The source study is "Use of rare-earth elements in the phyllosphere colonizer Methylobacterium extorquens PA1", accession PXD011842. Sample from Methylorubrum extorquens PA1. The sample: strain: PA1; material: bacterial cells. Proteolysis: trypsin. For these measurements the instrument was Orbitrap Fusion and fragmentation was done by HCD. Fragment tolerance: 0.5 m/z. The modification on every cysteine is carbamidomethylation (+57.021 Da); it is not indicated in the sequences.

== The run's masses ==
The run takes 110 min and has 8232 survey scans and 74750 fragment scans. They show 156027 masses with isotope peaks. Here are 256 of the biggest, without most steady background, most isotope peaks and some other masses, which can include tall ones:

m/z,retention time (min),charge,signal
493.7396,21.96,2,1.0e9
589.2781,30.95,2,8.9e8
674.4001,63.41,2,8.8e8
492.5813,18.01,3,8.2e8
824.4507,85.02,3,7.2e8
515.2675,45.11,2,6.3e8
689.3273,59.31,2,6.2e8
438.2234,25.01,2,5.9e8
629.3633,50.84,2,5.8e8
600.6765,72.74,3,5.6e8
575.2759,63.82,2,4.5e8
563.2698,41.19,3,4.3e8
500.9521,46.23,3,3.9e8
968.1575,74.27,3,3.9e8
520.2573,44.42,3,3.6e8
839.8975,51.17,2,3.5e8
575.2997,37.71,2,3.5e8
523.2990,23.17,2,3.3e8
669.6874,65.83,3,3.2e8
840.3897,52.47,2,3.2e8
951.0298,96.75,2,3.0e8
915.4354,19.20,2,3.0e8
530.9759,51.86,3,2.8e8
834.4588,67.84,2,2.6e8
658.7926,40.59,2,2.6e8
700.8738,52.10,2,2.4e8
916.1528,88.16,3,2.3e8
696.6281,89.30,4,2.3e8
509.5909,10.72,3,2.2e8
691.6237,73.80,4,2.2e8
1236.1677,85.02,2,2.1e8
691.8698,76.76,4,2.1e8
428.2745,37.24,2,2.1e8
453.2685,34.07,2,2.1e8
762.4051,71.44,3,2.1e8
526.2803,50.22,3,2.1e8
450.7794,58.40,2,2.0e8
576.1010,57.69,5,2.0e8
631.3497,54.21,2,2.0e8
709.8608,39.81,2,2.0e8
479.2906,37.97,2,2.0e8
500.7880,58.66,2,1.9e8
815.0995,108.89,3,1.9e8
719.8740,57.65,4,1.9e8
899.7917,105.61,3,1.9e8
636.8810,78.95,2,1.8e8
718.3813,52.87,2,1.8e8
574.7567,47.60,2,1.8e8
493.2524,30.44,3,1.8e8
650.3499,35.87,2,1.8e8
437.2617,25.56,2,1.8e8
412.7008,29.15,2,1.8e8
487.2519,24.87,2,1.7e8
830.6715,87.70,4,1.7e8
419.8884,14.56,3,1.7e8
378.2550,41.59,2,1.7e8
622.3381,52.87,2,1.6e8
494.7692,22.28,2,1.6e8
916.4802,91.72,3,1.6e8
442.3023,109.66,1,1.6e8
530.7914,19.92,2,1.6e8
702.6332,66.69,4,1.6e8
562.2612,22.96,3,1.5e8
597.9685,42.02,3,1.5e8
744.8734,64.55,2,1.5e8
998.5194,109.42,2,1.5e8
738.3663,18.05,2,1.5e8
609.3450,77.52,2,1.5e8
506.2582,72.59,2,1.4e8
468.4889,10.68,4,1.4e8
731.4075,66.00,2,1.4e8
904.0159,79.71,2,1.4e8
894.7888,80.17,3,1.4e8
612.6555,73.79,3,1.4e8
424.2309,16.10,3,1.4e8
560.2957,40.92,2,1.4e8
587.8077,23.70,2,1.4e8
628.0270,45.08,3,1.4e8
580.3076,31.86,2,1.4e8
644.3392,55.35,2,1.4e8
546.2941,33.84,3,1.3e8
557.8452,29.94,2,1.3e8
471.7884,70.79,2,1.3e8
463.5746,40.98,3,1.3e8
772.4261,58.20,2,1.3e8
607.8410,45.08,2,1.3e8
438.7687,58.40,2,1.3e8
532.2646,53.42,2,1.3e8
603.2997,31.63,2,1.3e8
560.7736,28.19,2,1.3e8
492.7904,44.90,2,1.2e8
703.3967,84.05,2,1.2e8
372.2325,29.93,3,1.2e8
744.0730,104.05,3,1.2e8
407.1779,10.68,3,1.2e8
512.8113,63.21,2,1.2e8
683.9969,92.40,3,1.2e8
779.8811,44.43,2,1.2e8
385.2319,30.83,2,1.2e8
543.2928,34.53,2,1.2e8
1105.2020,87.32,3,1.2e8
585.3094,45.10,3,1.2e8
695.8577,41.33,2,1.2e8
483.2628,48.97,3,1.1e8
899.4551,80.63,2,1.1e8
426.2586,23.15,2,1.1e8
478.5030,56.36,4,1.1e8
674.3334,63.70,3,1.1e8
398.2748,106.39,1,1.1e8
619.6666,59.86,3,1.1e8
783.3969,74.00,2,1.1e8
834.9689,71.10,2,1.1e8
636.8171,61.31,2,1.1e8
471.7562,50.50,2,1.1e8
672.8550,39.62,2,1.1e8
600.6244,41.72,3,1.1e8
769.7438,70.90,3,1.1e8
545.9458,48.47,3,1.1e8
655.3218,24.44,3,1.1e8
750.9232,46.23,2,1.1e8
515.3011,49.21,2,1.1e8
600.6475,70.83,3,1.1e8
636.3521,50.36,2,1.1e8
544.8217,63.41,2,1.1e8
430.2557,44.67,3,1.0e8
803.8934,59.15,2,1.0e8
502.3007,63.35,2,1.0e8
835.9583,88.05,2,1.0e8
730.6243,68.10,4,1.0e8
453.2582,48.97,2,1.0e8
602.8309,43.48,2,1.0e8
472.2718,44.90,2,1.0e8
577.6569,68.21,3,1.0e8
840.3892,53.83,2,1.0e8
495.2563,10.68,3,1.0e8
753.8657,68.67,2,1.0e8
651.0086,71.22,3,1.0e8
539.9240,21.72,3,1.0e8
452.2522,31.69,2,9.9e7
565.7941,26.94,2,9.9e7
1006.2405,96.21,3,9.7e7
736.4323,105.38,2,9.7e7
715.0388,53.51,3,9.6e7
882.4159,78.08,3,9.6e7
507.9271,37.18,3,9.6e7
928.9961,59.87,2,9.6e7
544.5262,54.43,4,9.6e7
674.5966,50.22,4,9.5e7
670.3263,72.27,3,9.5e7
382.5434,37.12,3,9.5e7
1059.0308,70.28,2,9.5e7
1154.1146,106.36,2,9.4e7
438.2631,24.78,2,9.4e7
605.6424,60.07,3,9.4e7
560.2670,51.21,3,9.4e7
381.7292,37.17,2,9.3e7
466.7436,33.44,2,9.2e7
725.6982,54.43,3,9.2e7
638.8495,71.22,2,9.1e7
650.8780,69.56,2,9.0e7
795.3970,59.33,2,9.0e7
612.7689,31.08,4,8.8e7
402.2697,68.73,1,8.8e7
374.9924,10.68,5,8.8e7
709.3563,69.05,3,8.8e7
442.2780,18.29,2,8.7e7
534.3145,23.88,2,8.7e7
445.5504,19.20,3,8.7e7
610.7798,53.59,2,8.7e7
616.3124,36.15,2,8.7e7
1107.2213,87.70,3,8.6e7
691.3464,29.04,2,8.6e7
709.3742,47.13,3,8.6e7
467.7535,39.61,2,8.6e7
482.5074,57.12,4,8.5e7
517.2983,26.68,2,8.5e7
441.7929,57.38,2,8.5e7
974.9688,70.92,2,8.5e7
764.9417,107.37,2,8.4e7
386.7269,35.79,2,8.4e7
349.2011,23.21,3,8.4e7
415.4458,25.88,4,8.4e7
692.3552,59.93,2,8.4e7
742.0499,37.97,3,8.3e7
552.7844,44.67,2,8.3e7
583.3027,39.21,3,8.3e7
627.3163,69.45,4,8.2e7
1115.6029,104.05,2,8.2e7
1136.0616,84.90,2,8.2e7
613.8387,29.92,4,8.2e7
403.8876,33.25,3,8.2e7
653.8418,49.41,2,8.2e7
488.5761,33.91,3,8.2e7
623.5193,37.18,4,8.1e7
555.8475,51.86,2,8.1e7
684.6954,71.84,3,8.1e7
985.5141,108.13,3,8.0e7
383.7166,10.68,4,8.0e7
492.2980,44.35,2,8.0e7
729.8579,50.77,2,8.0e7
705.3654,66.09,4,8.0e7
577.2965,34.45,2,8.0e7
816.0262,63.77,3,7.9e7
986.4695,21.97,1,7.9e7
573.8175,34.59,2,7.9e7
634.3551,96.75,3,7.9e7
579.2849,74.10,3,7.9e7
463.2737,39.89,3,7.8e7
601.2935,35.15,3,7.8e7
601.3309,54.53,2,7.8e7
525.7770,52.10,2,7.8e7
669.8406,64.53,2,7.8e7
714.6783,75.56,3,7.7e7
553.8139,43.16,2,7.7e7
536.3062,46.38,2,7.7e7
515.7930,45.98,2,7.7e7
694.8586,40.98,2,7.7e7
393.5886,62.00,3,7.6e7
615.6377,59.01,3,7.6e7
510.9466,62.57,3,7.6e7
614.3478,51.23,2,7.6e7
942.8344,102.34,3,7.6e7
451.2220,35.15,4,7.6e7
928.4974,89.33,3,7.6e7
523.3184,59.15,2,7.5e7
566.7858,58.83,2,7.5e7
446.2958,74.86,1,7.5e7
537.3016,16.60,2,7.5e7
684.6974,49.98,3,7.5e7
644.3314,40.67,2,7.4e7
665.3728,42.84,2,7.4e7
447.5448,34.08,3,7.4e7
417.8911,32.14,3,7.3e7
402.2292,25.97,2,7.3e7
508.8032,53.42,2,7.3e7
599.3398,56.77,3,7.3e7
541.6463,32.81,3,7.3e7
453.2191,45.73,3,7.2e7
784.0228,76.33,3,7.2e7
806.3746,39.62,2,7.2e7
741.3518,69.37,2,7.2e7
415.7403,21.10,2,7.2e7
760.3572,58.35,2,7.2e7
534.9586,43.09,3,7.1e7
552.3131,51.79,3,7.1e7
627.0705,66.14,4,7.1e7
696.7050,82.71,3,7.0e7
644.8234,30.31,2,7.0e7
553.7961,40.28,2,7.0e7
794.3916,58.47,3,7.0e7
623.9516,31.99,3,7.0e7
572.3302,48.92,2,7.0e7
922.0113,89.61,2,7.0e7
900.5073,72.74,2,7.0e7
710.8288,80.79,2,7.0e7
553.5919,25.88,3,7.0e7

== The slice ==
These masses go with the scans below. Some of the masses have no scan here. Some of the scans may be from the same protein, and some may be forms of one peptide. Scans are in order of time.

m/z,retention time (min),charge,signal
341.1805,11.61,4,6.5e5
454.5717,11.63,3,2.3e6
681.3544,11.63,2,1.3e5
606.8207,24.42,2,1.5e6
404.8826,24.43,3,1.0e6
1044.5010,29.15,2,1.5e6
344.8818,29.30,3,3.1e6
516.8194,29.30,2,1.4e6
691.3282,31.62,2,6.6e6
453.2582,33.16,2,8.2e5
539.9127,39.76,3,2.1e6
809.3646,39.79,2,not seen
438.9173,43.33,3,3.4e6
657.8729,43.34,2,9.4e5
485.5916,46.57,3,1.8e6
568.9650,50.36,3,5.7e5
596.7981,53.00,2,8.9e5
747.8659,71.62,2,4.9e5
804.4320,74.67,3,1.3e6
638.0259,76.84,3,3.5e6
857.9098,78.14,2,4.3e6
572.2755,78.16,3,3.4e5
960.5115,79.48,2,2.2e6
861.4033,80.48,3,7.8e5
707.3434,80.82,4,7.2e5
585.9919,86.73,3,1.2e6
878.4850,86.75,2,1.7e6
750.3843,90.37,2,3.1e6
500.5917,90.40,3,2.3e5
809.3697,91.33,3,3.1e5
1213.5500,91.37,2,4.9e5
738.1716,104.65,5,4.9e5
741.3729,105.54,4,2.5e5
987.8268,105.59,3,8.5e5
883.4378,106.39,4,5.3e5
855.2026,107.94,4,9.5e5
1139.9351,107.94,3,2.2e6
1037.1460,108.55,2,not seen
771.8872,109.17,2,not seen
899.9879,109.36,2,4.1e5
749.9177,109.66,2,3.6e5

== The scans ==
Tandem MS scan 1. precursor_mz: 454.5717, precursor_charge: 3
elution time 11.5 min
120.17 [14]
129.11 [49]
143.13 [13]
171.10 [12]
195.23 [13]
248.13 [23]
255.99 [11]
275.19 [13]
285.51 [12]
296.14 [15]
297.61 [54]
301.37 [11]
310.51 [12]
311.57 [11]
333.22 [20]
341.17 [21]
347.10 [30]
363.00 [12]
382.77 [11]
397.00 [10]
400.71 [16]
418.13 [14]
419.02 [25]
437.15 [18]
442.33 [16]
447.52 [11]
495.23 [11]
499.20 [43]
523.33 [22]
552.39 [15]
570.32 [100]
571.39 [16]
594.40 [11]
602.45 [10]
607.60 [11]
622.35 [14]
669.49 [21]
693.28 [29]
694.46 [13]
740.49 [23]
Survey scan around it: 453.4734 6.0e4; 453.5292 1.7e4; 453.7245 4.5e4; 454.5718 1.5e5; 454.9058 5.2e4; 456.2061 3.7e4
Fragment ions:
341.17: y3 +HGK
171.10: y3²⁺
442.33: y4 +T
499.20: y5 +G
570.32: y6 +A
669.49: y7 +V
740.49: y8 +A
523.33: b4
622.35: b5 +V
397.00: b7²⁺ +AV
129.11: y1-H2O
594.40: a5
120.17: imm F
571.39: y6 isotope
Candidate peptides:
- FKSCVAVAGTHGK (prob. 99%)

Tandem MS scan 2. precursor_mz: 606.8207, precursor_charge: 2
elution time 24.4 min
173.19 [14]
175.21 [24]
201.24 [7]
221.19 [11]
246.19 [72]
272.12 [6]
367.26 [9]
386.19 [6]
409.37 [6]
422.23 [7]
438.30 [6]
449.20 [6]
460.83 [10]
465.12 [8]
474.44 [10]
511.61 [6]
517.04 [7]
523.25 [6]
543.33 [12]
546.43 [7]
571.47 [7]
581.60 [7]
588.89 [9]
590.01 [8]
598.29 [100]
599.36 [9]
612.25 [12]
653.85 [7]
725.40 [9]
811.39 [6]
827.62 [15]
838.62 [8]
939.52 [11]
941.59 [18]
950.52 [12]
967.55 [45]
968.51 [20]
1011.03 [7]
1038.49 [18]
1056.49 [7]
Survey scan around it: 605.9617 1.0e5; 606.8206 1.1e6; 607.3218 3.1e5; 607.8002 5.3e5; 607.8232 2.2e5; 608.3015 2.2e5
Fragment ions:
175.21: y1 +R
246.19: y2 +A
827.62: y7
941.59: y8 +N
1056.49: y9 +D
272.12: b2 +RD
386.19: b3 +N
612.25: b5 +PE
725.40: b6 +L
838.62: b7 +I
967.55: b8 +E
1038.49: b9 +A
950.52: b8-NH3
939.52: a8
598.29: precursor-H2O²⁺
968.51: b8 isotope
Candidate peptides:
- RDNPELIEAR (prob. 99%)

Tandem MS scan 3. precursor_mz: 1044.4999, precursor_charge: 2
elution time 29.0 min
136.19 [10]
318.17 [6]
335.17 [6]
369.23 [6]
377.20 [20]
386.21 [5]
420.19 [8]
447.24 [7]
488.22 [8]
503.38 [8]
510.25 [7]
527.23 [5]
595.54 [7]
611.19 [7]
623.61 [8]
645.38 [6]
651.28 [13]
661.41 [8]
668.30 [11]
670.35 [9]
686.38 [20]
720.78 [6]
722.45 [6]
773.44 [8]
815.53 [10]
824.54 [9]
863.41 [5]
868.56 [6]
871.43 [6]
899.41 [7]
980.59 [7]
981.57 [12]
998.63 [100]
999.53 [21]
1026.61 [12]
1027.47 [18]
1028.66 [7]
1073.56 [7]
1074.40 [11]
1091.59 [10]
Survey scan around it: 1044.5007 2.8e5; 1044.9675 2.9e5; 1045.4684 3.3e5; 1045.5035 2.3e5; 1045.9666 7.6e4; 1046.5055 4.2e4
Fragment ions: no ion series assigned
Candidate peptides: no reliable match

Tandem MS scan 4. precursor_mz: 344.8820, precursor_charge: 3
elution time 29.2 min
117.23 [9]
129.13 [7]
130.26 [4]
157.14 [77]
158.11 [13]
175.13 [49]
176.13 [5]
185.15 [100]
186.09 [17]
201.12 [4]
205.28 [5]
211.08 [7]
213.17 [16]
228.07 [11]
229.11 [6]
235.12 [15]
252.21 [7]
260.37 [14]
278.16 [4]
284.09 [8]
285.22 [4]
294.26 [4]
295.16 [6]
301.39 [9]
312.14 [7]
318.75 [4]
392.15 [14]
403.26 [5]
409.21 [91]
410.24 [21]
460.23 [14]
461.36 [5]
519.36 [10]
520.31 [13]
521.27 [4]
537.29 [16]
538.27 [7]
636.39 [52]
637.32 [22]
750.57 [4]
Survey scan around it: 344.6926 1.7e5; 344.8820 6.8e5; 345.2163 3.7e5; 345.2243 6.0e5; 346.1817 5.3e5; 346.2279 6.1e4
Fragment ions:
175.13: y1 +R
312.14: y2 +H
409.21: y3 +P
205.28: y3²⁺
537.29: y4 +Q
636.39: y5 +V
318.75: y5²⁺
213.17: b2 +VI
284.09: b3 +A
157.14: y1-H2O
294.26: y2-H2O
295.16: y2-NH3
392.15: y3-NH3
185.15: a2
410.24: y3 isotope
538.27: y4 isotope
637.32: y5 isotope
Candidate peptides:
- VIAIVQPHR (prob. 99%)

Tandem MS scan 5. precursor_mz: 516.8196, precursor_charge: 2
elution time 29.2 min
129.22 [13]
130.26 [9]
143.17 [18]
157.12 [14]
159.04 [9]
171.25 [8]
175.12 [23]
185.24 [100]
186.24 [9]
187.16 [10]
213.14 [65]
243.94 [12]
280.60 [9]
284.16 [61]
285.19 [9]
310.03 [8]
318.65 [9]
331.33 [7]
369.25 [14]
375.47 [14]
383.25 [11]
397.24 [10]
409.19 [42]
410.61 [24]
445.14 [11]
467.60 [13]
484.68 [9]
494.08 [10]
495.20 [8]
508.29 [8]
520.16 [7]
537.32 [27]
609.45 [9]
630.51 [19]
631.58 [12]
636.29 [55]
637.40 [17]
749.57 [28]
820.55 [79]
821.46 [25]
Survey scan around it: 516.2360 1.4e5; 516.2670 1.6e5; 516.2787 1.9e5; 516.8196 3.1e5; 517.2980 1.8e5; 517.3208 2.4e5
The same neutral mass as scan 4, at another charge and at about the same time. The peaks in common include scan 4's b2, b3, y1, y3, y4, y5 and y5²⁺.
Fragment ions:
175.12: y1 +R
409.19: y3 +PH
537.32: y4 +Q
636.29: y5 +V
318.65: y5²⁺
749.57: y6 +I
375.47: y6²⁺
820.55: y7 +A
213.14: b2 +VI
284.16: b3 +A
397.24: b4 +I
157.12: y1-H2O
520.16: y4-NH3
185.24: a2
369.25: a4
637.40: y5 isotope
821.46: y7 isotope
Candidate peptides:
- VIAIVQPHR (prob. 99%)

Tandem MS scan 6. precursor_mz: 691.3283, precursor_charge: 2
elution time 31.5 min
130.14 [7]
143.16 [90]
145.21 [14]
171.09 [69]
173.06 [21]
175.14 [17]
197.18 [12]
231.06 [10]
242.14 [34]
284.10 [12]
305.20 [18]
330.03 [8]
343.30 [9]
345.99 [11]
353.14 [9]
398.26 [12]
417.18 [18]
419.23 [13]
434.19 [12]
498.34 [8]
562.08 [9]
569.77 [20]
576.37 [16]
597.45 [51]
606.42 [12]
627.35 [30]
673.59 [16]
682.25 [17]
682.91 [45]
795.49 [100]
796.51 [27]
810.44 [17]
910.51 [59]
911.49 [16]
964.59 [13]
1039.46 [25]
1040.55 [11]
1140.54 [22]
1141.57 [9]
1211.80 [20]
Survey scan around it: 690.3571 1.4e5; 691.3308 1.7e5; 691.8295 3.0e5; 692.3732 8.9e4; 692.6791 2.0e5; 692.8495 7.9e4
Fragment ions:
305.20: y3 +SAK
434.19: y4 +E
597.45: y5 +Y
795.49: y7 +PT
398.26: y7²⁺
910.51: y8 +D
1039.46: y9 +E
1140.54: y10 +T
606.42: y11²⁺ +A
171.09: b2 +GI
242.14: b3 +A
343.30: b4 +T
130.14: y1-NH3
417.18: y4-NH3
143.16: a2
682.25: precursor-H2O²⁺
796.51: y7 isotope
911.49: y8 isotope
1040.55: y9 isotope
1141.57: y10 isotope
Candidate peptides:
- GIATEDPTYESAK (prob. 99%)

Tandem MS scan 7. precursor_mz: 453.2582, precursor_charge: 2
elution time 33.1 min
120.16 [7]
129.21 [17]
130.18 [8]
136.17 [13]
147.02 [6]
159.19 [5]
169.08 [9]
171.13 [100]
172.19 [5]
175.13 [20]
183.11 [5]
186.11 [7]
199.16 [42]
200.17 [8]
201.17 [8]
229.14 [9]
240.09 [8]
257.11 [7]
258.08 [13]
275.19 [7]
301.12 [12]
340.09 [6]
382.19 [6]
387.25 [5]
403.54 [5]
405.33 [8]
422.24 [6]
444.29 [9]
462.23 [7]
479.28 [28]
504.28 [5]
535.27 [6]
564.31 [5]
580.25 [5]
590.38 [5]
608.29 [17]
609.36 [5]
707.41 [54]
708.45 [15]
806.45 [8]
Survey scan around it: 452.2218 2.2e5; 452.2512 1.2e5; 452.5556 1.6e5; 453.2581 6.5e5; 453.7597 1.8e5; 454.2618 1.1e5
Fragment ions:
147.02: y1 +K
275.19: y2 +Q
422.24: y3 +F
479.28: y4 +G
240.09: y4²⁺
608.29: y5 +E
707.41: y6 +V
806.45: y7 +V
199.16: b2 +VV
129.21: y1-H2O
257.11: y2-H2O
258.08: y2-NH3
405.33: y3-NH3
462.23: y4-NH3
590.38: y5-H2O
171.13: a2
444.29: precursor-H2O²⁺
120.16: imm F
609.36: y5 isotope
708.45: y6 isotope
Candidate peptides:
- VVVEGFQK (prob. 99%)

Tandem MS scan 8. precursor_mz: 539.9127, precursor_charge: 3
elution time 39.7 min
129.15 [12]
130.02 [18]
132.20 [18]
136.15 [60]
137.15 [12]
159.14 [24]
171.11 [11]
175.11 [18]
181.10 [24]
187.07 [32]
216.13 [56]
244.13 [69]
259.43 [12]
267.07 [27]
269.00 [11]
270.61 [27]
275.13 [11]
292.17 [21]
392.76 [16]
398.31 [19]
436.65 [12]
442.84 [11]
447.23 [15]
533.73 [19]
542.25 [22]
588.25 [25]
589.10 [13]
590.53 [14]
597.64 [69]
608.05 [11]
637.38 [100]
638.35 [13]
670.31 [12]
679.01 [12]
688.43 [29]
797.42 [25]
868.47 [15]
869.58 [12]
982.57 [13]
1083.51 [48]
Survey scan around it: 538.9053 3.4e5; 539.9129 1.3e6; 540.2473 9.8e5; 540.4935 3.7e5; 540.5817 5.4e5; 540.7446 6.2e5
Fragment ions:
175.11: y1 +R
270.61: y4²⁺ +HLD
637.38: y5 +P
797.42: y6 +C
868.47: y7 +A
982.57: y8 +N
1083.51: y9 +T
542.25: y9²⁺
244.13: b2 +GW
679.01: y11-H2O²⁺
216.13: a2
136.15: imm Y
159.14: imm W
638.35: y5 isotope
Candidate peptides:
- GWYQTNACPHLDR (prob. 99%)

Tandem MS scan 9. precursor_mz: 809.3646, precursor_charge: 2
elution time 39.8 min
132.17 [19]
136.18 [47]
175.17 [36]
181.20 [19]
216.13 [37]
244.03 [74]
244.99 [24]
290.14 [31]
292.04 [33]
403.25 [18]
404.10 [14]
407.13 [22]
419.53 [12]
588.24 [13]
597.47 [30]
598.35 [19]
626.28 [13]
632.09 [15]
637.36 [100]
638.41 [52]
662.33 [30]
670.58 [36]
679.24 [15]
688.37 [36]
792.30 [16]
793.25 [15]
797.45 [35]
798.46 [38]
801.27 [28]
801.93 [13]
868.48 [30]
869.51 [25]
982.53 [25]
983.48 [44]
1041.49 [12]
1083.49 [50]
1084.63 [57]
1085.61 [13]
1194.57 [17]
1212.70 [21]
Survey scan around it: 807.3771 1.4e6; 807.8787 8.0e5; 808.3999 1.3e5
The same neutral mass as scan 8, in a different charge state and at about the same time. Recurring here: that scan's b2, y1, y5, y6, y7, y8 and y9.
Fragment ions:
175.17: y1 +R
290.14: y2 +D
403.25: y3 +L
637.36: y5 +PH
797.45: y6 +C
868.48: y7 +A
982.53: y8 +N
1083.49: y9 +T
244.03: b2 +GW
407.13: b3 +Y
1194.57: y10-NH3
216.13: a2
801.27: precursor-NH3²⁺
136.18: imm Y
638.41: y5 isotope
Candidate peptides:
- GWYQTNACPHLDR (prob. 99%)

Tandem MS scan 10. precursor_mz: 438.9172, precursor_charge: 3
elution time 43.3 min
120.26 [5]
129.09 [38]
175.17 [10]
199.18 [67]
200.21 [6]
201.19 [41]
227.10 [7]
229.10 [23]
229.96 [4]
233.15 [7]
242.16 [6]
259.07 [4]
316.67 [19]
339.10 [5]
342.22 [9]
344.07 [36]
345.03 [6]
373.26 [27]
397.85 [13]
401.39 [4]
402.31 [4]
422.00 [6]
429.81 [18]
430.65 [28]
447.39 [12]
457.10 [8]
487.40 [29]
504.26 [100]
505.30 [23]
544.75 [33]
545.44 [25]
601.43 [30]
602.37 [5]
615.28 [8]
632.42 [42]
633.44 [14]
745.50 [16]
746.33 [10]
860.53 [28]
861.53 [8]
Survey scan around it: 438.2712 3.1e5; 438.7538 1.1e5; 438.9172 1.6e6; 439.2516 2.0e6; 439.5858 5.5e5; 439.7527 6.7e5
Fragment ions:
175.17: y1 +R
447.39: y4 +GQS
504.26: y5 +G
632.42: y6 +K
316.67: y6²⁺
745.50: y7 +L
860.53: y8 +D
430.65: y8²⁺
487.40: y9²⁺ +I
544.75: y10²⁺ +D
601.43: y11²⁺ +I
401.39: y11³⁺
227.10: b2 +LI
342.22: b3 +D
422.00: y8-H2O²⁺
199.18: a2
373.26: y7²⁺ or y3-NH3
505.30: y5 isotope
633.44: y6 isotope
746.33: y7 isotope
861.53: y8 isotope
Candidate peptides:
- LIDIDLKGGQSR (prob. 99%)

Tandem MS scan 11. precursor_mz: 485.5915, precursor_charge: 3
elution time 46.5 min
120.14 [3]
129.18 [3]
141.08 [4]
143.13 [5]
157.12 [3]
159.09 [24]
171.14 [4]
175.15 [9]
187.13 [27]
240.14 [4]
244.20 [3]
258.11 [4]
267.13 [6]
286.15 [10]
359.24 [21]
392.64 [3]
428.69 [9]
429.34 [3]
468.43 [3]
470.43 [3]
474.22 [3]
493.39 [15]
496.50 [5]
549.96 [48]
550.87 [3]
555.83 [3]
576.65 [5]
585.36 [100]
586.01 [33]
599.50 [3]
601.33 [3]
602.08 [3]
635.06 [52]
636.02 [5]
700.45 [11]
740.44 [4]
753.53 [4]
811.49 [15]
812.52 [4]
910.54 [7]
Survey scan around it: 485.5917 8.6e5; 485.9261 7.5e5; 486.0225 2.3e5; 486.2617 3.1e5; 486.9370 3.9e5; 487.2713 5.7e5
Fragment ions:
175.15: y1 +R
359.24: y3 +LA
474.22: y4 +D
700.45: y6 +PE
428.69: y7²⁺ +R
493.39: y8²⁺ +E
549.96: y9²⁺ +L
585.36: y10²⁺ +A
635.06: y11²⁺ +V
187.13: b2 +DA
286.15: b3 +V
470.43: b5 +AL
157.12: y1-H2O
159.09: a2
258.11: a3
Candidate peptides:
- DAVALERPEDLAR (prob. 99%)

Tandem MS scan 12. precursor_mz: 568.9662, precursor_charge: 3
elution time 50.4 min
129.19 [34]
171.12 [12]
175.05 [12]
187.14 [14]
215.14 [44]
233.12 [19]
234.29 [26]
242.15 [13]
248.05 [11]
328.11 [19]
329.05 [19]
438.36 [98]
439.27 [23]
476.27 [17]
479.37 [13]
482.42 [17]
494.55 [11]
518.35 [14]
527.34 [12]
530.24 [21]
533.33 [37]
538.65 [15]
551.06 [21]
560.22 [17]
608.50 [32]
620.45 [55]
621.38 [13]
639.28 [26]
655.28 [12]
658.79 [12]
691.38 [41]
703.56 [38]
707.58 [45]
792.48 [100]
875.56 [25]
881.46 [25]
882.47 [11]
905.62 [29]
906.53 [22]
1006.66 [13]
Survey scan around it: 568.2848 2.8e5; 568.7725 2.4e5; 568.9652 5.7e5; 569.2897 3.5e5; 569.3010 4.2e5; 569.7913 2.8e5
Against scan 7, the neutral mass is about 799.37 Da heavier. Recurring here: scan 7's y4, y5 and y6.
Fragment ions:
479.37: y4
608.50: y5 +E
707.58: y6 +V
905.62: y8 +VV
639.28: y12²⁺
703.56: y13²⁺ +E
187.14: b2 +EG
129.19: y1-H2O
906.53: y8 isotope
Candidate peptides:
- EGLEGGEKVVVEGFQK (prob. 90%)

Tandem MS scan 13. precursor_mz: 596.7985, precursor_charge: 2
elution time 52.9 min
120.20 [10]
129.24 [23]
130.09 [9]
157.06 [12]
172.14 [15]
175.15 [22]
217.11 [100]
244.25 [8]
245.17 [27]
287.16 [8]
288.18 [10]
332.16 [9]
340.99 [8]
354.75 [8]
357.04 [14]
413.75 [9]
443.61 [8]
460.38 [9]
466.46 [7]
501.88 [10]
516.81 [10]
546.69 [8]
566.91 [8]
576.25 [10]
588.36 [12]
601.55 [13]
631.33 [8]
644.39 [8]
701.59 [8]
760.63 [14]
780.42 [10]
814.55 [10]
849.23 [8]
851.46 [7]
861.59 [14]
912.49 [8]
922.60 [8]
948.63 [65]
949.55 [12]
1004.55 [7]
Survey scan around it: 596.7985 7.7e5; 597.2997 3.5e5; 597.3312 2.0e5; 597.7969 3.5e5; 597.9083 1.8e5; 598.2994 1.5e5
Fragment ions:
175.15: y1 +R
288.18: y2 +L
631.33: y5 +DDI
760.63: y6 +E
861.59: y7 +T
948.63: y8 +S
245.17: b2 +ML
332.16: b3 +S
157.06: y1-H2O
217.11: a2
949.55: y8 isotope
Candidate peptides:
- MLSTEDDILR (prob. 99%)

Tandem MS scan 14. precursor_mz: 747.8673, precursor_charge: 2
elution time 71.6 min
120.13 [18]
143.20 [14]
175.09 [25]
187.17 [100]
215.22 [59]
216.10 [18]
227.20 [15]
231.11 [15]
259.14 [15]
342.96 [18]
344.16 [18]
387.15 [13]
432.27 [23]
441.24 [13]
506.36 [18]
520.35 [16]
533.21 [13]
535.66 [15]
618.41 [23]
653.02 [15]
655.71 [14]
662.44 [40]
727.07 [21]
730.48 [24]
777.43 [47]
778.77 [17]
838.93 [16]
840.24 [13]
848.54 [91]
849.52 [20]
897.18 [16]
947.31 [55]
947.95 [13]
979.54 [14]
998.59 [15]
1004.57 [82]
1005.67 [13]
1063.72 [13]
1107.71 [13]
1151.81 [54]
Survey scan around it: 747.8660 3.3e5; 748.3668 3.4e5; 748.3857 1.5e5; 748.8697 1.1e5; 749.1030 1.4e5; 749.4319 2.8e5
Fragment ions:
175.09: y1 +R
432.27: y3 +AW
533.21: y4 +T
662.44: y5 +E
777.43: y6 +D
848.54: y7 +A
947.31: y8 +V
1004.57: y9 +G
1151.81: y10 +F
215.22: b2 +TL
344.16: b3 +E
1063.72: b10
187.17: a2
520.35: a5
120.13: imm F
849.52: y7 isotope
1005.67: y9 isotope
Candidate peptides:
- TLEFGVADETAWR (prob. 99%)

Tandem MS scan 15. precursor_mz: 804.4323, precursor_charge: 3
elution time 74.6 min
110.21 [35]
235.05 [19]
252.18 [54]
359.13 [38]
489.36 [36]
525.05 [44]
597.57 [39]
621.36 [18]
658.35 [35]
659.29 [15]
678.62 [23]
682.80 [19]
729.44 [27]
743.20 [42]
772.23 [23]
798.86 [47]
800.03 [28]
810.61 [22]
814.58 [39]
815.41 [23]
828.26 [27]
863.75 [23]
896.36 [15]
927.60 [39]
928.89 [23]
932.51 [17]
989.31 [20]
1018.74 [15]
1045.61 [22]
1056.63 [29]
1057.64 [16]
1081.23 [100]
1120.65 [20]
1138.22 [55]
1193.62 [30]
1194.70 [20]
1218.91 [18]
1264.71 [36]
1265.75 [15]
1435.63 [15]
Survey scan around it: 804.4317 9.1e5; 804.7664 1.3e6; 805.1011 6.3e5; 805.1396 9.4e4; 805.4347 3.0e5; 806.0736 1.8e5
Fragment ions:
359.13: y3 +AIR
658.35: y6 +PSD
814.58: y8 +GV
927.60: y9 +L
1056.63: y10 +E
1193.62: y11 +H
597.57: y11²⁺
1264.71: y12 +A
682.80: y13²⁺ +V
896.36: y18²⁺
252.18: b2 +HN
621.36: b6
489.36: b10²⁺
525.05: b11²⁺ +A
678.62: b14²⁺ +VAH
743.20: b15²⁺ +E
828.26: b17²⁺ +LG
235.05: b2-NH3
798.86: precursor-H2O³⁺
110.21: imm H
659.29: y6 isotope
815.41: y8 isotope
1057.64: y10 isotope
1194.70: y11 isotope
1265.75: y12 isotope
Candidate peptides:
- HNALNATAALAVAHELGVPSDAIR (prob. 99%)

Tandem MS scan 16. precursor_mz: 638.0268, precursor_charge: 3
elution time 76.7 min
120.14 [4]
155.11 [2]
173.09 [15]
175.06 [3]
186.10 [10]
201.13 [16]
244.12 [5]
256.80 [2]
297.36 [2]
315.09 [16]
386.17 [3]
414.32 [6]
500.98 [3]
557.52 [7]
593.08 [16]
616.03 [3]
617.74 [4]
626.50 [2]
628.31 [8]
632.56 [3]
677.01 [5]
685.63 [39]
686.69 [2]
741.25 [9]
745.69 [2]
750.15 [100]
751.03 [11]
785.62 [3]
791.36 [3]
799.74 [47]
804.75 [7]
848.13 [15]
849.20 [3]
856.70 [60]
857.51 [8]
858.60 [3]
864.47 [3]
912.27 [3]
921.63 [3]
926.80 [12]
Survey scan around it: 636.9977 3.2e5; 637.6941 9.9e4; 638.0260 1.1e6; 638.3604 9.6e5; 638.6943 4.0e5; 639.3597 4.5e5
Fragment ions:
175.06: y1 +R
500.98: y9²⁺
557.52: y10²⁺ +L
593.08: y11²⁺ +A
628.31: y12²⁺ +A
685.63: y13²⁺ +N
750.15: y14²⁺ +E
799.74: y15²⁺ +V
856.70: y16²⁺ +N
201.13: b2 +AE
315.09: b3 +N
414.32: b4 +V
785.62: y7-NH3
741.25: y14-H2O²⁺
173.09: a2
Candidate peptides:
- AENVENAALVVVSTAIRR (prob. 99%)

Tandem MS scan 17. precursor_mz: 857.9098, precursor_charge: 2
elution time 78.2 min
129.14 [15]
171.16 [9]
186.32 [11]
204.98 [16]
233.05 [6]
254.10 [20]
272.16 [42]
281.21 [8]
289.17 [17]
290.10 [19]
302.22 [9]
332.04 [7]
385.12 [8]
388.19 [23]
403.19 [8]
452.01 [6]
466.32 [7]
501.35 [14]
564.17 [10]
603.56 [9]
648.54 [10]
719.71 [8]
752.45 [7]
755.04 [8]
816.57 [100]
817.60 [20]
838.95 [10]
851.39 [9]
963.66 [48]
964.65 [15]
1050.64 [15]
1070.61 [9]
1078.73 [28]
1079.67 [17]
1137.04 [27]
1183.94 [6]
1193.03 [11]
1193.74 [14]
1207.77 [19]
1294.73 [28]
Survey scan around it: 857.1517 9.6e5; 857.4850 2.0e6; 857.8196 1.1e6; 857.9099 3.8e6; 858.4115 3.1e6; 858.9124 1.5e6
Fragment ions:
289.17: y2 +NR
388.19: y3 +V
501.35: y4 +I
648.54: y5 +F
719.71: y6 +A
816.57: y7 +P
963.66: y8 +F
1078.73: y9 +D
1207.77: y10 +E
1294.73: y11 +S
290.10: b3 +TST
752.45: b7
755.04: y13-H2O²⁺
171.16: b2-H2O
272.16: b3-H2O
403.19: b4-H2O
817.60: y7 isotope
964.65: y8 isotope
1079.67: y9 isotope
Candidate peptides:
- TSTMSEDFPAFIVNR (prob. 99%)

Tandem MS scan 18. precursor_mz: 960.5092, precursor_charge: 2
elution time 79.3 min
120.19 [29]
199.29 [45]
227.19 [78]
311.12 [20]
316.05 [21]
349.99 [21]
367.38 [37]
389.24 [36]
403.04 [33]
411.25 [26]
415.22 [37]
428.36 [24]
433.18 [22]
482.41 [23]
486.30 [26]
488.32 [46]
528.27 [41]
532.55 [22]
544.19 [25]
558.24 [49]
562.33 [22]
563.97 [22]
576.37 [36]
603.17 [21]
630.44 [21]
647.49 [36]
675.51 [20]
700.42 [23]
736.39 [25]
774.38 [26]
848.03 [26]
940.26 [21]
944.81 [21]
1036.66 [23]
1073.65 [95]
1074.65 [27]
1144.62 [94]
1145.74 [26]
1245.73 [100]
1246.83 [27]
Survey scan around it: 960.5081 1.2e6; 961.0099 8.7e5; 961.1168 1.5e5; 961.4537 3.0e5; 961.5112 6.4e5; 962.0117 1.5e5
Fragment ions:
389.24: y3 +TLR
488.32: y4 +V
774.38: y7 +TGQ
1073.65: y10 +DPS
1144.62: y11 +A
1245.73: y12 +T
227.19: b2 +LL
576.37: b5 +FSD
675.51: b6 +V
563.97: y11-H2O²⁺
558.24: b5-H2O
199.29: a2
120.19: imm F
1074.65: y10 isotope
1145.74: y11 isotope
1246.83: y12 isotope
Candidate peptides:
- LLFSDVTADPSTGQVTLR (prob. 90%)

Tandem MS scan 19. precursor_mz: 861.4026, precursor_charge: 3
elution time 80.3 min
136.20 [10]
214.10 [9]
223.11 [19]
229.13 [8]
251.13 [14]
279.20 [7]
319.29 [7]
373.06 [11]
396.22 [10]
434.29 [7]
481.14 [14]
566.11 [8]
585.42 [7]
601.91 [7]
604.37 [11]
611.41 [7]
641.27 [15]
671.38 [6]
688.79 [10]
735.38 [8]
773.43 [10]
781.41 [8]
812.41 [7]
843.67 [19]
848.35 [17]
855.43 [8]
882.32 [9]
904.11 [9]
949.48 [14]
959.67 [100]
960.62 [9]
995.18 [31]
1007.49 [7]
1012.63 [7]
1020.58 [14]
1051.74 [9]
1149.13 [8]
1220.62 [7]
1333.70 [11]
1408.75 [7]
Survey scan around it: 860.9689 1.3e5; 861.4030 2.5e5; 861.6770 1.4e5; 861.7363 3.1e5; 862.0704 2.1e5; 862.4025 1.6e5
Fragment ions:
604.37: y5
848.35: y7 +ED
949.48: y8 +T
1020.58: y9 +A
1220.62: y11 +EA
1333.70: y12 +I
773.43: y14²⁺ +LV
959.67: y17²⁺ +PCD
995.18: y18²⁺ +A
1051.74: y19²⁺ +L
251.13: b2 +SY
481.14: b4 +DD
223.11: a2
855.43: precursor-H2O³⁺
136.20: imm Y
Candidate peptides:
- SYDDLAPCDLVIEAATEDEATKR (prob. 99%)

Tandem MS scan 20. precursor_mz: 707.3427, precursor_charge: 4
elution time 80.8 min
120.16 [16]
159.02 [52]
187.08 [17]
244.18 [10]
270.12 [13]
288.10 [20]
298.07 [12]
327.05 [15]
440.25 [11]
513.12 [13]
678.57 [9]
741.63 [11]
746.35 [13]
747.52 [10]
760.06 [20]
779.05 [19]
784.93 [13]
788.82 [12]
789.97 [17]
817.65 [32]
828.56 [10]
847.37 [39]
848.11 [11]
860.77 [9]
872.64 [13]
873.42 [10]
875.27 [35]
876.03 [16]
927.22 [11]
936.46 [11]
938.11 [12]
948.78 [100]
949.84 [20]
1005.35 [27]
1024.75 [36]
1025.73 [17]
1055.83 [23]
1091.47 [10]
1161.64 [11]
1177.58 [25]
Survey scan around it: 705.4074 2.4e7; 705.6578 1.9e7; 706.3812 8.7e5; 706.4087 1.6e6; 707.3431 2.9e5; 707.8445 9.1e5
Fragment ions:
828.56: y7
1024.75: y9 +PV
513.12: y9²⁺
1161.64: y10 +H
678.57: y12²⁺ +GH
760.06: y13²⁺ +Y
817.65: y14²⁺ +D
875.27: y15²⁺ +D
948.78: y16²⁺ +F
1005.35: y17²⁺ +I
1091.47: y19²⁺ +AT
1177.58: y21²⁺ +N[Deamidated]G
440.25: y4-H2O
270.12: b3-H2O or y2-H2O
288.10: y2 or b3
847.37: y22³⁺ or b23³⁺
120.16: imm F
1025.73: y9 isotope
Candidate peptides:
- TGEWN[Deamidated]GATIFDDYGHHPVEIQAVLR (prob. 70%)

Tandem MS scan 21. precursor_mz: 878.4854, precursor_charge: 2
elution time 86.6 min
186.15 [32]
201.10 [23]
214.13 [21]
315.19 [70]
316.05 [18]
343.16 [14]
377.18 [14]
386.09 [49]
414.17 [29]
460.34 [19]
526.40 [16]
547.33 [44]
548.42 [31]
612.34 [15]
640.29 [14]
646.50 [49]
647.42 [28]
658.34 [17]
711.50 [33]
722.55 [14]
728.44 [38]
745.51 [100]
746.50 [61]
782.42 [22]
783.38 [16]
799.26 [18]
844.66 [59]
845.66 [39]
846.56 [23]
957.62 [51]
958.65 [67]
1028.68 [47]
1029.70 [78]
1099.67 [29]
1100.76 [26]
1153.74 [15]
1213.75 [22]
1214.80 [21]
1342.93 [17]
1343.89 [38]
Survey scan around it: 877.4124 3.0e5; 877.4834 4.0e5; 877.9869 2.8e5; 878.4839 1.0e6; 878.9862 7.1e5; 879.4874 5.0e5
Relative to scan 16, this peptide measures about 156.10 Da lighter. Shared peaks include that scan's b2, b3 and b4.
Fragment ions:
460.34: y4
547.33: y5 +S
646.50: y6 +V
745.51: y7 +V
844.66: y8 +V
957.62: y9 +L
1028.68: y10 +A
1099.67: y11 +A
1213.75: y12 +N
1342.93: y13 +E
201.10: b2 +AE
315.19: b3 +N
414.17: b4 +V
728.44: b7 +ENA
799.26: b8 +A
640.29: b6-NH3
782.42: b8-NH3
746.50: y7 isotope
845.66: y8 isotope
Candidate peptides:
- AENVENAALVVVSTAIR (prob. 99%)

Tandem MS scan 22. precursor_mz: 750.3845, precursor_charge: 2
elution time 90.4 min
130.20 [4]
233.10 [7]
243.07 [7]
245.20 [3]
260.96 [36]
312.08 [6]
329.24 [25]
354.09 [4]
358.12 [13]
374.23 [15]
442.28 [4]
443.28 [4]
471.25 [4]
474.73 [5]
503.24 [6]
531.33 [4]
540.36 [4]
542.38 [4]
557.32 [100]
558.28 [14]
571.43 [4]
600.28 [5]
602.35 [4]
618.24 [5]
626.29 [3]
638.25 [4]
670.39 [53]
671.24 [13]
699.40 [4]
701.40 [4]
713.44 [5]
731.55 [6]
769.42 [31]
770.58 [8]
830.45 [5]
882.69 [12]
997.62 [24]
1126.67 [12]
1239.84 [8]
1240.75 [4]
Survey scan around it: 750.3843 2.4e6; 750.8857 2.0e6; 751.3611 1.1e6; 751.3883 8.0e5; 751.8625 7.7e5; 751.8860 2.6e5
Fragment ions:
329.24: y3 +PGR
557.32: y5 +PM
670.39: y6 +L
769.42: y7 +V
882.69: y8 +L
997.62: y9 +D
1126.67: y10 +E
1239.84: y11 +I
260.96: b2 +ME
374.23: b3 +I
503.24: b4 +E
618.24: b5 +D
731.55: b6 +L
830.45: b7 +V
442.28: y4-H2O
443.28: y4-NH3
540.36: y5-NH3
243.07: b2-H2O
600.28: b5-H2O
713.44: b6-H2O
233.10: a2
558.28: y5 isotope
671.24: y6 isotope
770.58: y7 isotope
Candidate peptides:
- MEIEDLVLPMPGR (prob. 99%)

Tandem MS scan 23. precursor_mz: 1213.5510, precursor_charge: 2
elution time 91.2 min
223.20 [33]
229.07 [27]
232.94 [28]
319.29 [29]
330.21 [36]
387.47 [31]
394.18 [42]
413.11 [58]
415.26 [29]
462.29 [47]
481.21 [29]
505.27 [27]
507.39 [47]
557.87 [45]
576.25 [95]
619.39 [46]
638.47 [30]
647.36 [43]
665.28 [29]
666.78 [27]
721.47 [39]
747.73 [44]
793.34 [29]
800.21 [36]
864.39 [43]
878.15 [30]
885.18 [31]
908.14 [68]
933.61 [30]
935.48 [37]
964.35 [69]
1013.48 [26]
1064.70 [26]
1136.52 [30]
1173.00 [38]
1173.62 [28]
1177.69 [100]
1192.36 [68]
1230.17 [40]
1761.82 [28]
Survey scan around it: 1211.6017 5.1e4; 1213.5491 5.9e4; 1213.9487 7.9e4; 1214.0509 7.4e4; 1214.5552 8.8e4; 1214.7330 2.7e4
Against scan 19, the neutral mass is about 156.10 Da lighter. Shared peaks include scan 19's b4. Shifted by that mass: that scan's y8 to 793.34 (y7 here), y9 to 864.39 (y8 here), y11 to 1064.70 (y10 here), y12 to 1177.69 (y11 here).
Fragment ions:
319.29: y3 +ATK
793.34: y7
864.39: y8 +A
935.48: y9 +A
1064.70: y10 +E
1177.69: y11 +I
1761.82: y16
481.21: b4
665.28: b6 +LA
232.94: b2-H2O
576.25: b5-H2O
647.36: b6-H2O
223.20: a2
Candidate peptides:
- SYDDLAPCDLVIEAATEDEATK (prob. 90%)

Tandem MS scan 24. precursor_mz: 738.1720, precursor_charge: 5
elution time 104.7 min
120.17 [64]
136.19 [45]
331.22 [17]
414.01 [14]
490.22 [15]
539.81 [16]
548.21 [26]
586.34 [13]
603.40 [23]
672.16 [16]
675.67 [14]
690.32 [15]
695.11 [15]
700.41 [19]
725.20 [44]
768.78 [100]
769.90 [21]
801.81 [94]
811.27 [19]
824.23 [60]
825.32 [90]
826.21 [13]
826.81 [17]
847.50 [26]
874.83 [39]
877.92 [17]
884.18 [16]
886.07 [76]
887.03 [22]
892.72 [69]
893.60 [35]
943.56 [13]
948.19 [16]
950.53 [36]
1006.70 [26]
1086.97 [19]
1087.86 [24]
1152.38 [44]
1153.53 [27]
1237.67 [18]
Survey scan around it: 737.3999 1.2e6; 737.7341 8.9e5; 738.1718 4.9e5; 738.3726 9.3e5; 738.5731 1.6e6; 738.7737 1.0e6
Fragment ions:
331.22: y2 +RR
548.21: y9²⁺
824.23: y14²⁺
892.72: y15²⁺ +H
1006.70: y17²⁺ +ID
1086.97: y18²⁺ +C
725.20: y18³⁺
1152.38: y19²⁺ +M
768.78: y19³⁺
801.81: y20³⁺ +V
490.22: b4
603.40: b5 +I
700.41: b6 +P
847.50: b7 +F
586.34: b5-NH3
886.07: b15-H2O²⁺
943.56: b16-H2O²⁺
825.32: y6 or y21³⁺
120.17: imm F
136.19: imm Y
Candidate peptides:
- FIDNIPFYGFAVMCIDHPIVQDLVGHIEDRR (prob. 90%)

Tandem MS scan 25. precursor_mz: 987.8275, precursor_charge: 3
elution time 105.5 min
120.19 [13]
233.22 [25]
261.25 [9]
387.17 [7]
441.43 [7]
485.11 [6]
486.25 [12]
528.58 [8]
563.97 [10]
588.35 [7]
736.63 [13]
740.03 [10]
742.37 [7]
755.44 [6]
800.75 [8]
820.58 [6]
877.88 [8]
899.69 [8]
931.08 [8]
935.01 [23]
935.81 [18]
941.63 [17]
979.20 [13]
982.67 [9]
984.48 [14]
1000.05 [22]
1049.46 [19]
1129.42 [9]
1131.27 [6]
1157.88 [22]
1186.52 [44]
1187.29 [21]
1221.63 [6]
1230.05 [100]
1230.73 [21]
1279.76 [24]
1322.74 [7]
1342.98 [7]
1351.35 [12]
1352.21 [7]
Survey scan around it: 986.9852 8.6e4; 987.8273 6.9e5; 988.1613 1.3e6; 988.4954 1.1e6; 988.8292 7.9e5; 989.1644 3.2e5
Fragment ions:
941.63: y8
935.01: y17²⁺
1049.46: y19²⁺ +VE
1129.42: y20²⁺ +C
1157.88: y21²⁺ +G
1186.52: y22²⁺ +G
1230.05: y23²⁺ +S
1322.74: y25²⁺ +SV
1351.35: y26²⁺ +G
261.25: b2 +FL
387.17: b4-H2O
486.25: b5-H2O
233.22: a2
120.19: imm F
Candidate peptides:
- FLGSVSGGCVEGEVITEALDVIEDGRPR (prob. 90%)

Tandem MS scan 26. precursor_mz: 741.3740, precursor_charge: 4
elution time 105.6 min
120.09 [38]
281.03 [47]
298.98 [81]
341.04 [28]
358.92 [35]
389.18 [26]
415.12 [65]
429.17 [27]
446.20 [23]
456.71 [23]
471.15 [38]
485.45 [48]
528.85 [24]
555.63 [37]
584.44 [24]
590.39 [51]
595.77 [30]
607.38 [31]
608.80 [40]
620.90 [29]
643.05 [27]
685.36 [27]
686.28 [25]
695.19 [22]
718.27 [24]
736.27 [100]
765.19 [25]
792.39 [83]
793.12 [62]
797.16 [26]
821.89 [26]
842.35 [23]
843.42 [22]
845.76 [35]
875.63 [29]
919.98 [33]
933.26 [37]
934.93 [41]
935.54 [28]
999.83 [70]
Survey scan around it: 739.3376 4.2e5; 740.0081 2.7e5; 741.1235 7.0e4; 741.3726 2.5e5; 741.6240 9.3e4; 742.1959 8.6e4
Fragment ions:
485.45: y4
842.35: y7 +IED
620.90: y11²⁺
685.36: y12²⁺ +E
792.39: y14²⁺ +IT
934.93: y17²⁺ +GEV
999.83: y18²⁺ +E
797.16: b16²⁺
528.85: y14³⁺ or y9²⁺
120.09: imm F
Candidate peptides:
- FLGSVSGGCVEGEVITEALDVIEDGRPR selected as M+1 (prob. 90%)

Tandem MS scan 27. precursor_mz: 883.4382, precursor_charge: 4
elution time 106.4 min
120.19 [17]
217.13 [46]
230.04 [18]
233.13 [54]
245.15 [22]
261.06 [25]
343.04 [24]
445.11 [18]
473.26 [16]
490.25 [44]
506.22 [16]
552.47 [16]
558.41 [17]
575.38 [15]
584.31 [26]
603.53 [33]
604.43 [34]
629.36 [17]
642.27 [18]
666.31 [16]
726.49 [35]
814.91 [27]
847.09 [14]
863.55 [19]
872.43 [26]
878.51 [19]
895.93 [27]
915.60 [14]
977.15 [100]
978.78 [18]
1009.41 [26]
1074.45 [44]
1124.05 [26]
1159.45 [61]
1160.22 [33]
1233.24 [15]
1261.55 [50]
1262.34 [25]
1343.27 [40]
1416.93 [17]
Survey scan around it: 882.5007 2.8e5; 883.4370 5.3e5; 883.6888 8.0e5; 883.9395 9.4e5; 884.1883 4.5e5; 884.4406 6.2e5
Relative to scan 24, the neutral mass is about 156.10 Da lighter. The peaks in common include that scan's b4 and b5. Shifted by that mass, divided by the ion's charge: scan 24's y15²⁺ to 814.91 (y14²⁺ here), y19²⁺ to 1074.45 (y18²⁺ here).
Fragment ions:
726.49: y6
814.91: y14²⁺
872.43: y15²⁺ +D
1074.45: y18²⁺ +MCI
1124.05: y19²⁺ +V
1159.45: y20²⁺ +A
1261.55: y22²⁺ +GF
895.93: y23³⁺ +Y
977.15: y25³⁺ +PF
261.06: b2 +FI
490.25: b4 +DN
603.53: b5 +I
473.26: b4-NH3
233.13: a2
575.38: a5
120.19: imm F
Candidate peptides:
- FIDNIPFYGFAVMCIDHPIVQDLVGHIEDR (prob. 90%)

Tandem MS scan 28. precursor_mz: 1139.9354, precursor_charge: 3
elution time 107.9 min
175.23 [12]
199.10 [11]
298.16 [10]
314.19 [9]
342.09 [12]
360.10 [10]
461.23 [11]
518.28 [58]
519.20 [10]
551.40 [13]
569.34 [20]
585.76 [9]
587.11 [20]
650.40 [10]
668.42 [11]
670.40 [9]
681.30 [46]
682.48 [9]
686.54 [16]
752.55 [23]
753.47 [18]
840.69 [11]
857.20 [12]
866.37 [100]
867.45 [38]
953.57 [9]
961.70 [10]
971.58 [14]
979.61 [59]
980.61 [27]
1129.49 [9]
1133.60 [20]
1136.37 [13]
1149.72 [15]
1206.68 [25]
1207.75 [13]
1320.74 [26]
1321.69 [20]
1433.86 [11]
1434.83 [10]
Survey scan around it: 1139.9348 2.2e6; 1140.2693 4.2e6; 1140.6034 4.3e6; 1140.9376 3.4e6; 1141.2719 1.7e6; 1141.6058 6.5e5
Fragment ions:
175.23: y1 +R
461.23: y4 +TNA
518.28: y5 +G
681.30: y6 +Y
752.55: y7 +A
979.61: y9 +IN
1149.72: y11 +GI
1206.68: y12 +G
1320.74: y13 +N
1433.86: y14 +I
857.20: y17-H2O²⁺
686.54: b7-H2O
866.37: y8 or y17²⁺
519.20: y5 isotope
682.48: y6 isotope
980.61: y9 isotope
1207.75: y12 isotope
1321.69: y13 isotope
1434.83: y14 isotope
Candidate peptides:
- TTTTSLVATLLDAGNLDPTVINGGIINAYGTNAR (prob. 90%)

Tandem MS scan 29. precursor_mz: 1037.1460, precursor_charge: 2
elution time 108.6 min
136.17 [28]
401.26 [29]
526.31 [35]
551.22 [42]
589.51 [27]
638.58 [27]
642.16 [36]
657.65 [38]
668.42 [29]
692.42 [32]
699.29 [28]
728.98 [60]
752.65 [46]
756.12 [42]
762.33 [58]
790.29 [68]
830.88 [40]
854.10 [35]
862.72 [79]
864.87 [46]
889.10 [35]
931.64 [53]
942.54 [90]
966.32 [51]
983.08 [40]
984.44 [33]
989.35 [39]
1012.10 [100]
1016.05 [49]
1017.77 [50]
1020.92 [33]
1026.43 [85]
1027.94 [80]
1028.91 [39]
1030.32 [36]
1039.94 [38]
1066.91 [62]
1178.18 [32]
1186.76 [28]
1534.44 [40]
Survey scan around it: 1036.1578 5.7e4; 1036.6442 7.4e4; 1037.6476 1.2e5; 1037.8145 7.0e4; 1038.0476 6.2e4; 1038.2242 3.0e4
Fragment ions: no ion series assigned
Candidate peptides: not identified

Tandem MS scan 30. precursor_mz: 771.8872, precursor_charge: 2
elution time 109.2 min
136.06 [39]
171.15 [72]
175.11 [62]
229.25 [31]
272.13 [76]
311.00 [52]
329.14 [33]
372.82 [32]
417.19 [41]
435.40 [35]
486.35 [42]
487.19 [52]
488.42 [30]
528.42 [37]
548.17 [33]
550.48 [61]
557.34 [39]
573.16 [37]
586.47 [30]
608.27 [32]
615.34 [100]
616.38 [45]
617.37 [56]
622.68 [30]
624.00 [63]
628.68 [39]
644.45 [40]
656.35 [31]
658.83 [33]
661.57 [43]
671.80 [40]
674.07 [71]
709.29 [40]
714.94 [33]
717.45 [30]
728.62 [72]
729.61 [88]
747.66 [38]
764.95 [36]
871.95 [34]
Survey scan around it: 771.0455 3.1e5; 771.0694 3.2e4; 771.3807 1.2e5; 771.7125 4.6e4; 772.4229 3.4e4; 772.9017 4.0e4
Fragment ions:
329.14: y3 +PGR
557.34: y5 +PM
417.19: b3 +[Carbamyl]-MEI
175.11: b1 or y1
Candidate peptides:
- [Carbamyl]-MEIEDLVLPMPGR (prob. 40%)

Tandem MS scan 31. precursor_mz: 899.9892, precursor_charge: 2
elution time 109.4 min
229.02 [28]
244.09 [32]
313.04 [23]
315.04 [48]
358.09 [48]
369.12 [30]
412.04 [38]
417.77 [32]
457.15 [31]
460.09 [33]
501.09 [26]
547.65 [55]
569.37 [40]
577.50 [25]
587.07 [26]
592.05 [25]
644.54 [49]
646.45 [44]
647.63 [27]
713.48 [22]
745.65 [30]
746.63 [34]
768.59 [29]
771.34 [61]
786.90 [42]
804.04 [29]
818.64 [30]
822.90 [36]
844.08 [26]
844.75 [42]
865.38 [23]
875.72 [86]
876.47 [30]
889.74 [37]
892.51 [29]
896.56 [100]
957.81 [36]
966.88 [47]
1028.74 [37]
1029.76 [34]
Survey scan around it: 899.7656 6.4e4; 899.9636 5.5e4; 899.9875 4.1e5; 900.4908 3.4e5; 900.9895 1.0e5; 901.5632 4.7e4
Against scan 21, the neutral mass is about 43.01 Da heavier. The peaks in common include that scan's y4, y6, y7, y8, y9 and y10. Moved by the same mass: that scan's b2 to 244.09, b3 to 358.09, b4 to 457.15, b7 to 771.34.
Fragment ions:
460.09: y4
646.45: y6 +VS
745.65: y7 +V
844.75: y8 +V
957.81: y9 +L
1028.74: y10 +A
244.09: b2 +[Carbamyl]-AE
358.09: b3 +N
457.15: b4 +V
771.34: b7 +ENA
Candidate peptides:
- [Carbamyl]-AENVENAALVVVSTAIR (prob. 85%)

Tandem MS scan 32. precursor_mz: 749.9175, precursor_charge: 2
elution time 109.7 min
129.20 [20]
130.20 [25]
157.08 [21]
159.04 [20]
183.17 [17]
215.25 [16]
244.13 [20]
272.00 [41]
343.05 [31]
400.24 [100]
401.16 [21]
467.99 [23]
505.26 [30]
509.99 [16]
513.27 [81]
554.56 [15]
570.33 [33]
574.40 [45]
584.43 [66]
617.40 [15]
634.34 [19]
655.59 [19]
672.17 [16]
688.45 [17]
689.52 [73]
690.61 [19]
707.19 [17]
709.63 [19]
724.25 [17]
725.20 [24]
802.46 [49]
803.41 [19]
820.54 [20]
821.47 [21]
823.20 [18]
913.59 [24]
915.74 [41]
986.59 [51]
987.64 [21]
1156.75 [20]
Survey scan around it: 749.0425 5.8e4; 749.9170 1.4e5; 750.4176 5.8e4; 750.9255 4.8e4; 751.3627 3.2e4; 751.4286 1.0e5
Fragment ions:
574.40: y5
689.52: y6 +D
802.46: y7 +I
915.74: y8 +L
986.59: y9 +A
1156.75: y11 +GL
672.17: y13²⁺ +DA
157.08: b1 +[Carbamyl]-I
272.00: b2 +D
343.05: b3 +A
400.24: b4 +G
513.27: b5 +L
584.43: b6 +A
129.20: a1
244.13: a2
401.16: b4 isotope
690.61: y6 isotope
803.41: y7 isotope
987.64: y9 isotope
Candidate peptides:
- [Carbamyl]-IDAGLALIDANLTR (prob. 90%)

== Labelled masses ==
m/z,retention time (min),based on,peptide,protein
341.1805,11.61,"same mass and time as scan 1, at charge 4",FKSCVAVAGTHGK,murC
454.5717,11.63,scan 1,FKSCVAVAGTHGK,murC
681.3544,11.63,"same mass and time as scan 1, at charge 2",FKSCVAVAGTHGK,murC
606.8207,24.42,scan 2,RDNPELIEAR,murC
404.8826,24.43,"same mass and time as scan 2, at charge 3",RDNPELIEAR,murC
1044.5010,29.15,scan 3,unknown,-
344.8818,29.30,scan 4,VIAIVQPHR,murC
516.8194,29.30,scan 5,VIAIVQPHR,murC
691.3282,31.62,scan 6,GIATEDPTYESAK,hbdA
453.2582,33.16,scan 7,VVVEGFQK,Efflux transporter periplasmic adaptor subunit (A0A1S1NWL6)
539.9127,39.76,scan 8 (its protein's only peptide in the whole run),GWYQTNACPHLDR,Uncharacterized protein (A0A1S1P1P1) (rests on one peptide)
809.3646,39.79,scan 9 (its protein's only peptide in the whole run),GWYQTNACPHLDR,Uncharacterized protein (A0A1S1P1P1) (rests on one peptide)
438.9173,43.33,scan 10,LIDIDLKGGQSR,murC
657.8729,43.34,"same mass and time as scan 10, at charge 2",LIDIDLKGGQSR,murC
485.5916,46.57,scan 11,DAVALERPEDLAR,murC
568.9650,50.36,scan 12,EGLEGGEKVVVEGFQK,Efflux transporter periplasmic adaptor subunit (A0A1S1NWL6)
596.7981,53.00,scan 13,MLSTEDDILR,XdhC family protein (A0A1P8QJM6)
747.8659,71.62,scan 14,TLEFGVADETAWR,XdhC family protein (A0A1P8QJM6)
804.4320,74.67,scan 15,HNALNATAALAVAHELGVPSDAIR,murC
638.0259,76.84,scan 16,AENVENAALVVVSTAIRR,murC
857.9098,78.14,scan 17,TSTMSEDFPAFIVNR,hbdA
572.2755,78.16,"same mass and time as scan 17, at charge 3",TSTMSEDFPAFIVNR,hbdA
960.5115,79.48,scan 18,LLFSDVTADPSTGQVTLR,Efflux transporter periplasmic adaptor subunit (A0A1S1NWL6)
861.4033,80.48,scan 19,SYDDLAPCDLVIEAATEDEATKR,hbdA
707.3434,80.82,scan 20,TGEWN[Deamidated]GATIFDDYGHHPVEIQAVLR (uncertain),"murC, if the peptide is right"
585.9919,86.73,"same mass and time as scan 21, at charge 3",AENVENAALVVVSTAIR,murC
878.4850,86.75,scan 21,AENVENAALVVVSTAIR,murC
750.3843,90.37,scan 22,MEIEDLVLPMPGR,murC
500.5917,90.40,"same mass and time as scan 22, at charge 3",MEIEDLVLPMPGR,murC
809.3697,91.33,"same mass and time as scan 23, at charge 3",SYDDLAPCDLVIEAATEDEATK,hbdA
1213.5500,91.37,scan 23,SYDDLAPCDLVIEAATEDEATK,hbdA
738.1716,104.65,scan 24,FIDNIPFYGFAVMCIDHPIVQDLVGHIEDRR,murC
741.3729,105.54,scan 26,FLGSVSGGCVEGEVITEALDVIEDGRPR selected as M+1,XdhC family protein (A0A1P8QJM6)
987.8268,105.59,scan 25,FLGSVSGGCVEGEVITEALDVIEDGRPR,XdhC family protein (A0A1P8QJM6)
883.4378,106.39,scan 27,FIDNIPFYGFAVMCIDHPIVQDLVGHIEDR,murC
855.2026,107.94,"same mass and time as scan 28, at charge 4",TTTTSLVATLLDAGNLDPTVINGGIINAYGTNAR,murC
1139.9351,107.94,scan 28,TTTTSLVATLLDAGNLDPTVINGGIINAYGTNAR,murC
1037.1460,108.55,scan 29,unknown,-
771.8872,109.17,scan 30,[Carbamyl]-MEIEDLVLPMPGR (only a guess),"murC, if the peptide is right"
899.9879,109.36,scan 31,[Carbamyl]-AENVENAALVVVSTAIR,murC
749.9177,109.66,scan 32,[Carbamyl]-IDAGLALIDANLTR,hbdA

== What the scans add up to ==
- Scans 1, 2, 4, 5, 10, 11, 15, 16, 21, 22, 24, 27, 28 and 31: 12 peptides of UDP-N-acetylmuramate--L-alanine ligase (murC, A9VWV4, Methylorubrum extorquens). These scans cover residues 61-87, 106-152, 204-234, 248-259, 273-309, 359-367 and 420-432 of its 468 residues. Scans 20 and 30 may belong here too.
- Scans 6, 17, 19, 23 and 32: 5 peptides of 3-hydroxybutyryl-CoA dehydrogenase (hbdA, A0A1P8QWF7, Methylorubrum extorquens). These scans cover residues 41-54, 78-100, 158-170 and 179-193 of its 293 residues.
- Scans 7, 12 and 18: 3 peptides of Efflux transporter periplasmic adaptor subunit (BK022_21470, A0A1S1NWL6, Methylorubrum extorquens). These scans cover residues 279-296 and 370-385 of its 441 residues.
- Scans 13, 14, 25 and 26: 3 peptides of XdhC family protein (KEC54_06030, A0A1P8QJM6, Methylorubrum extorquens). These scans cover residues 1-10 and 50-90 of its 107 residues.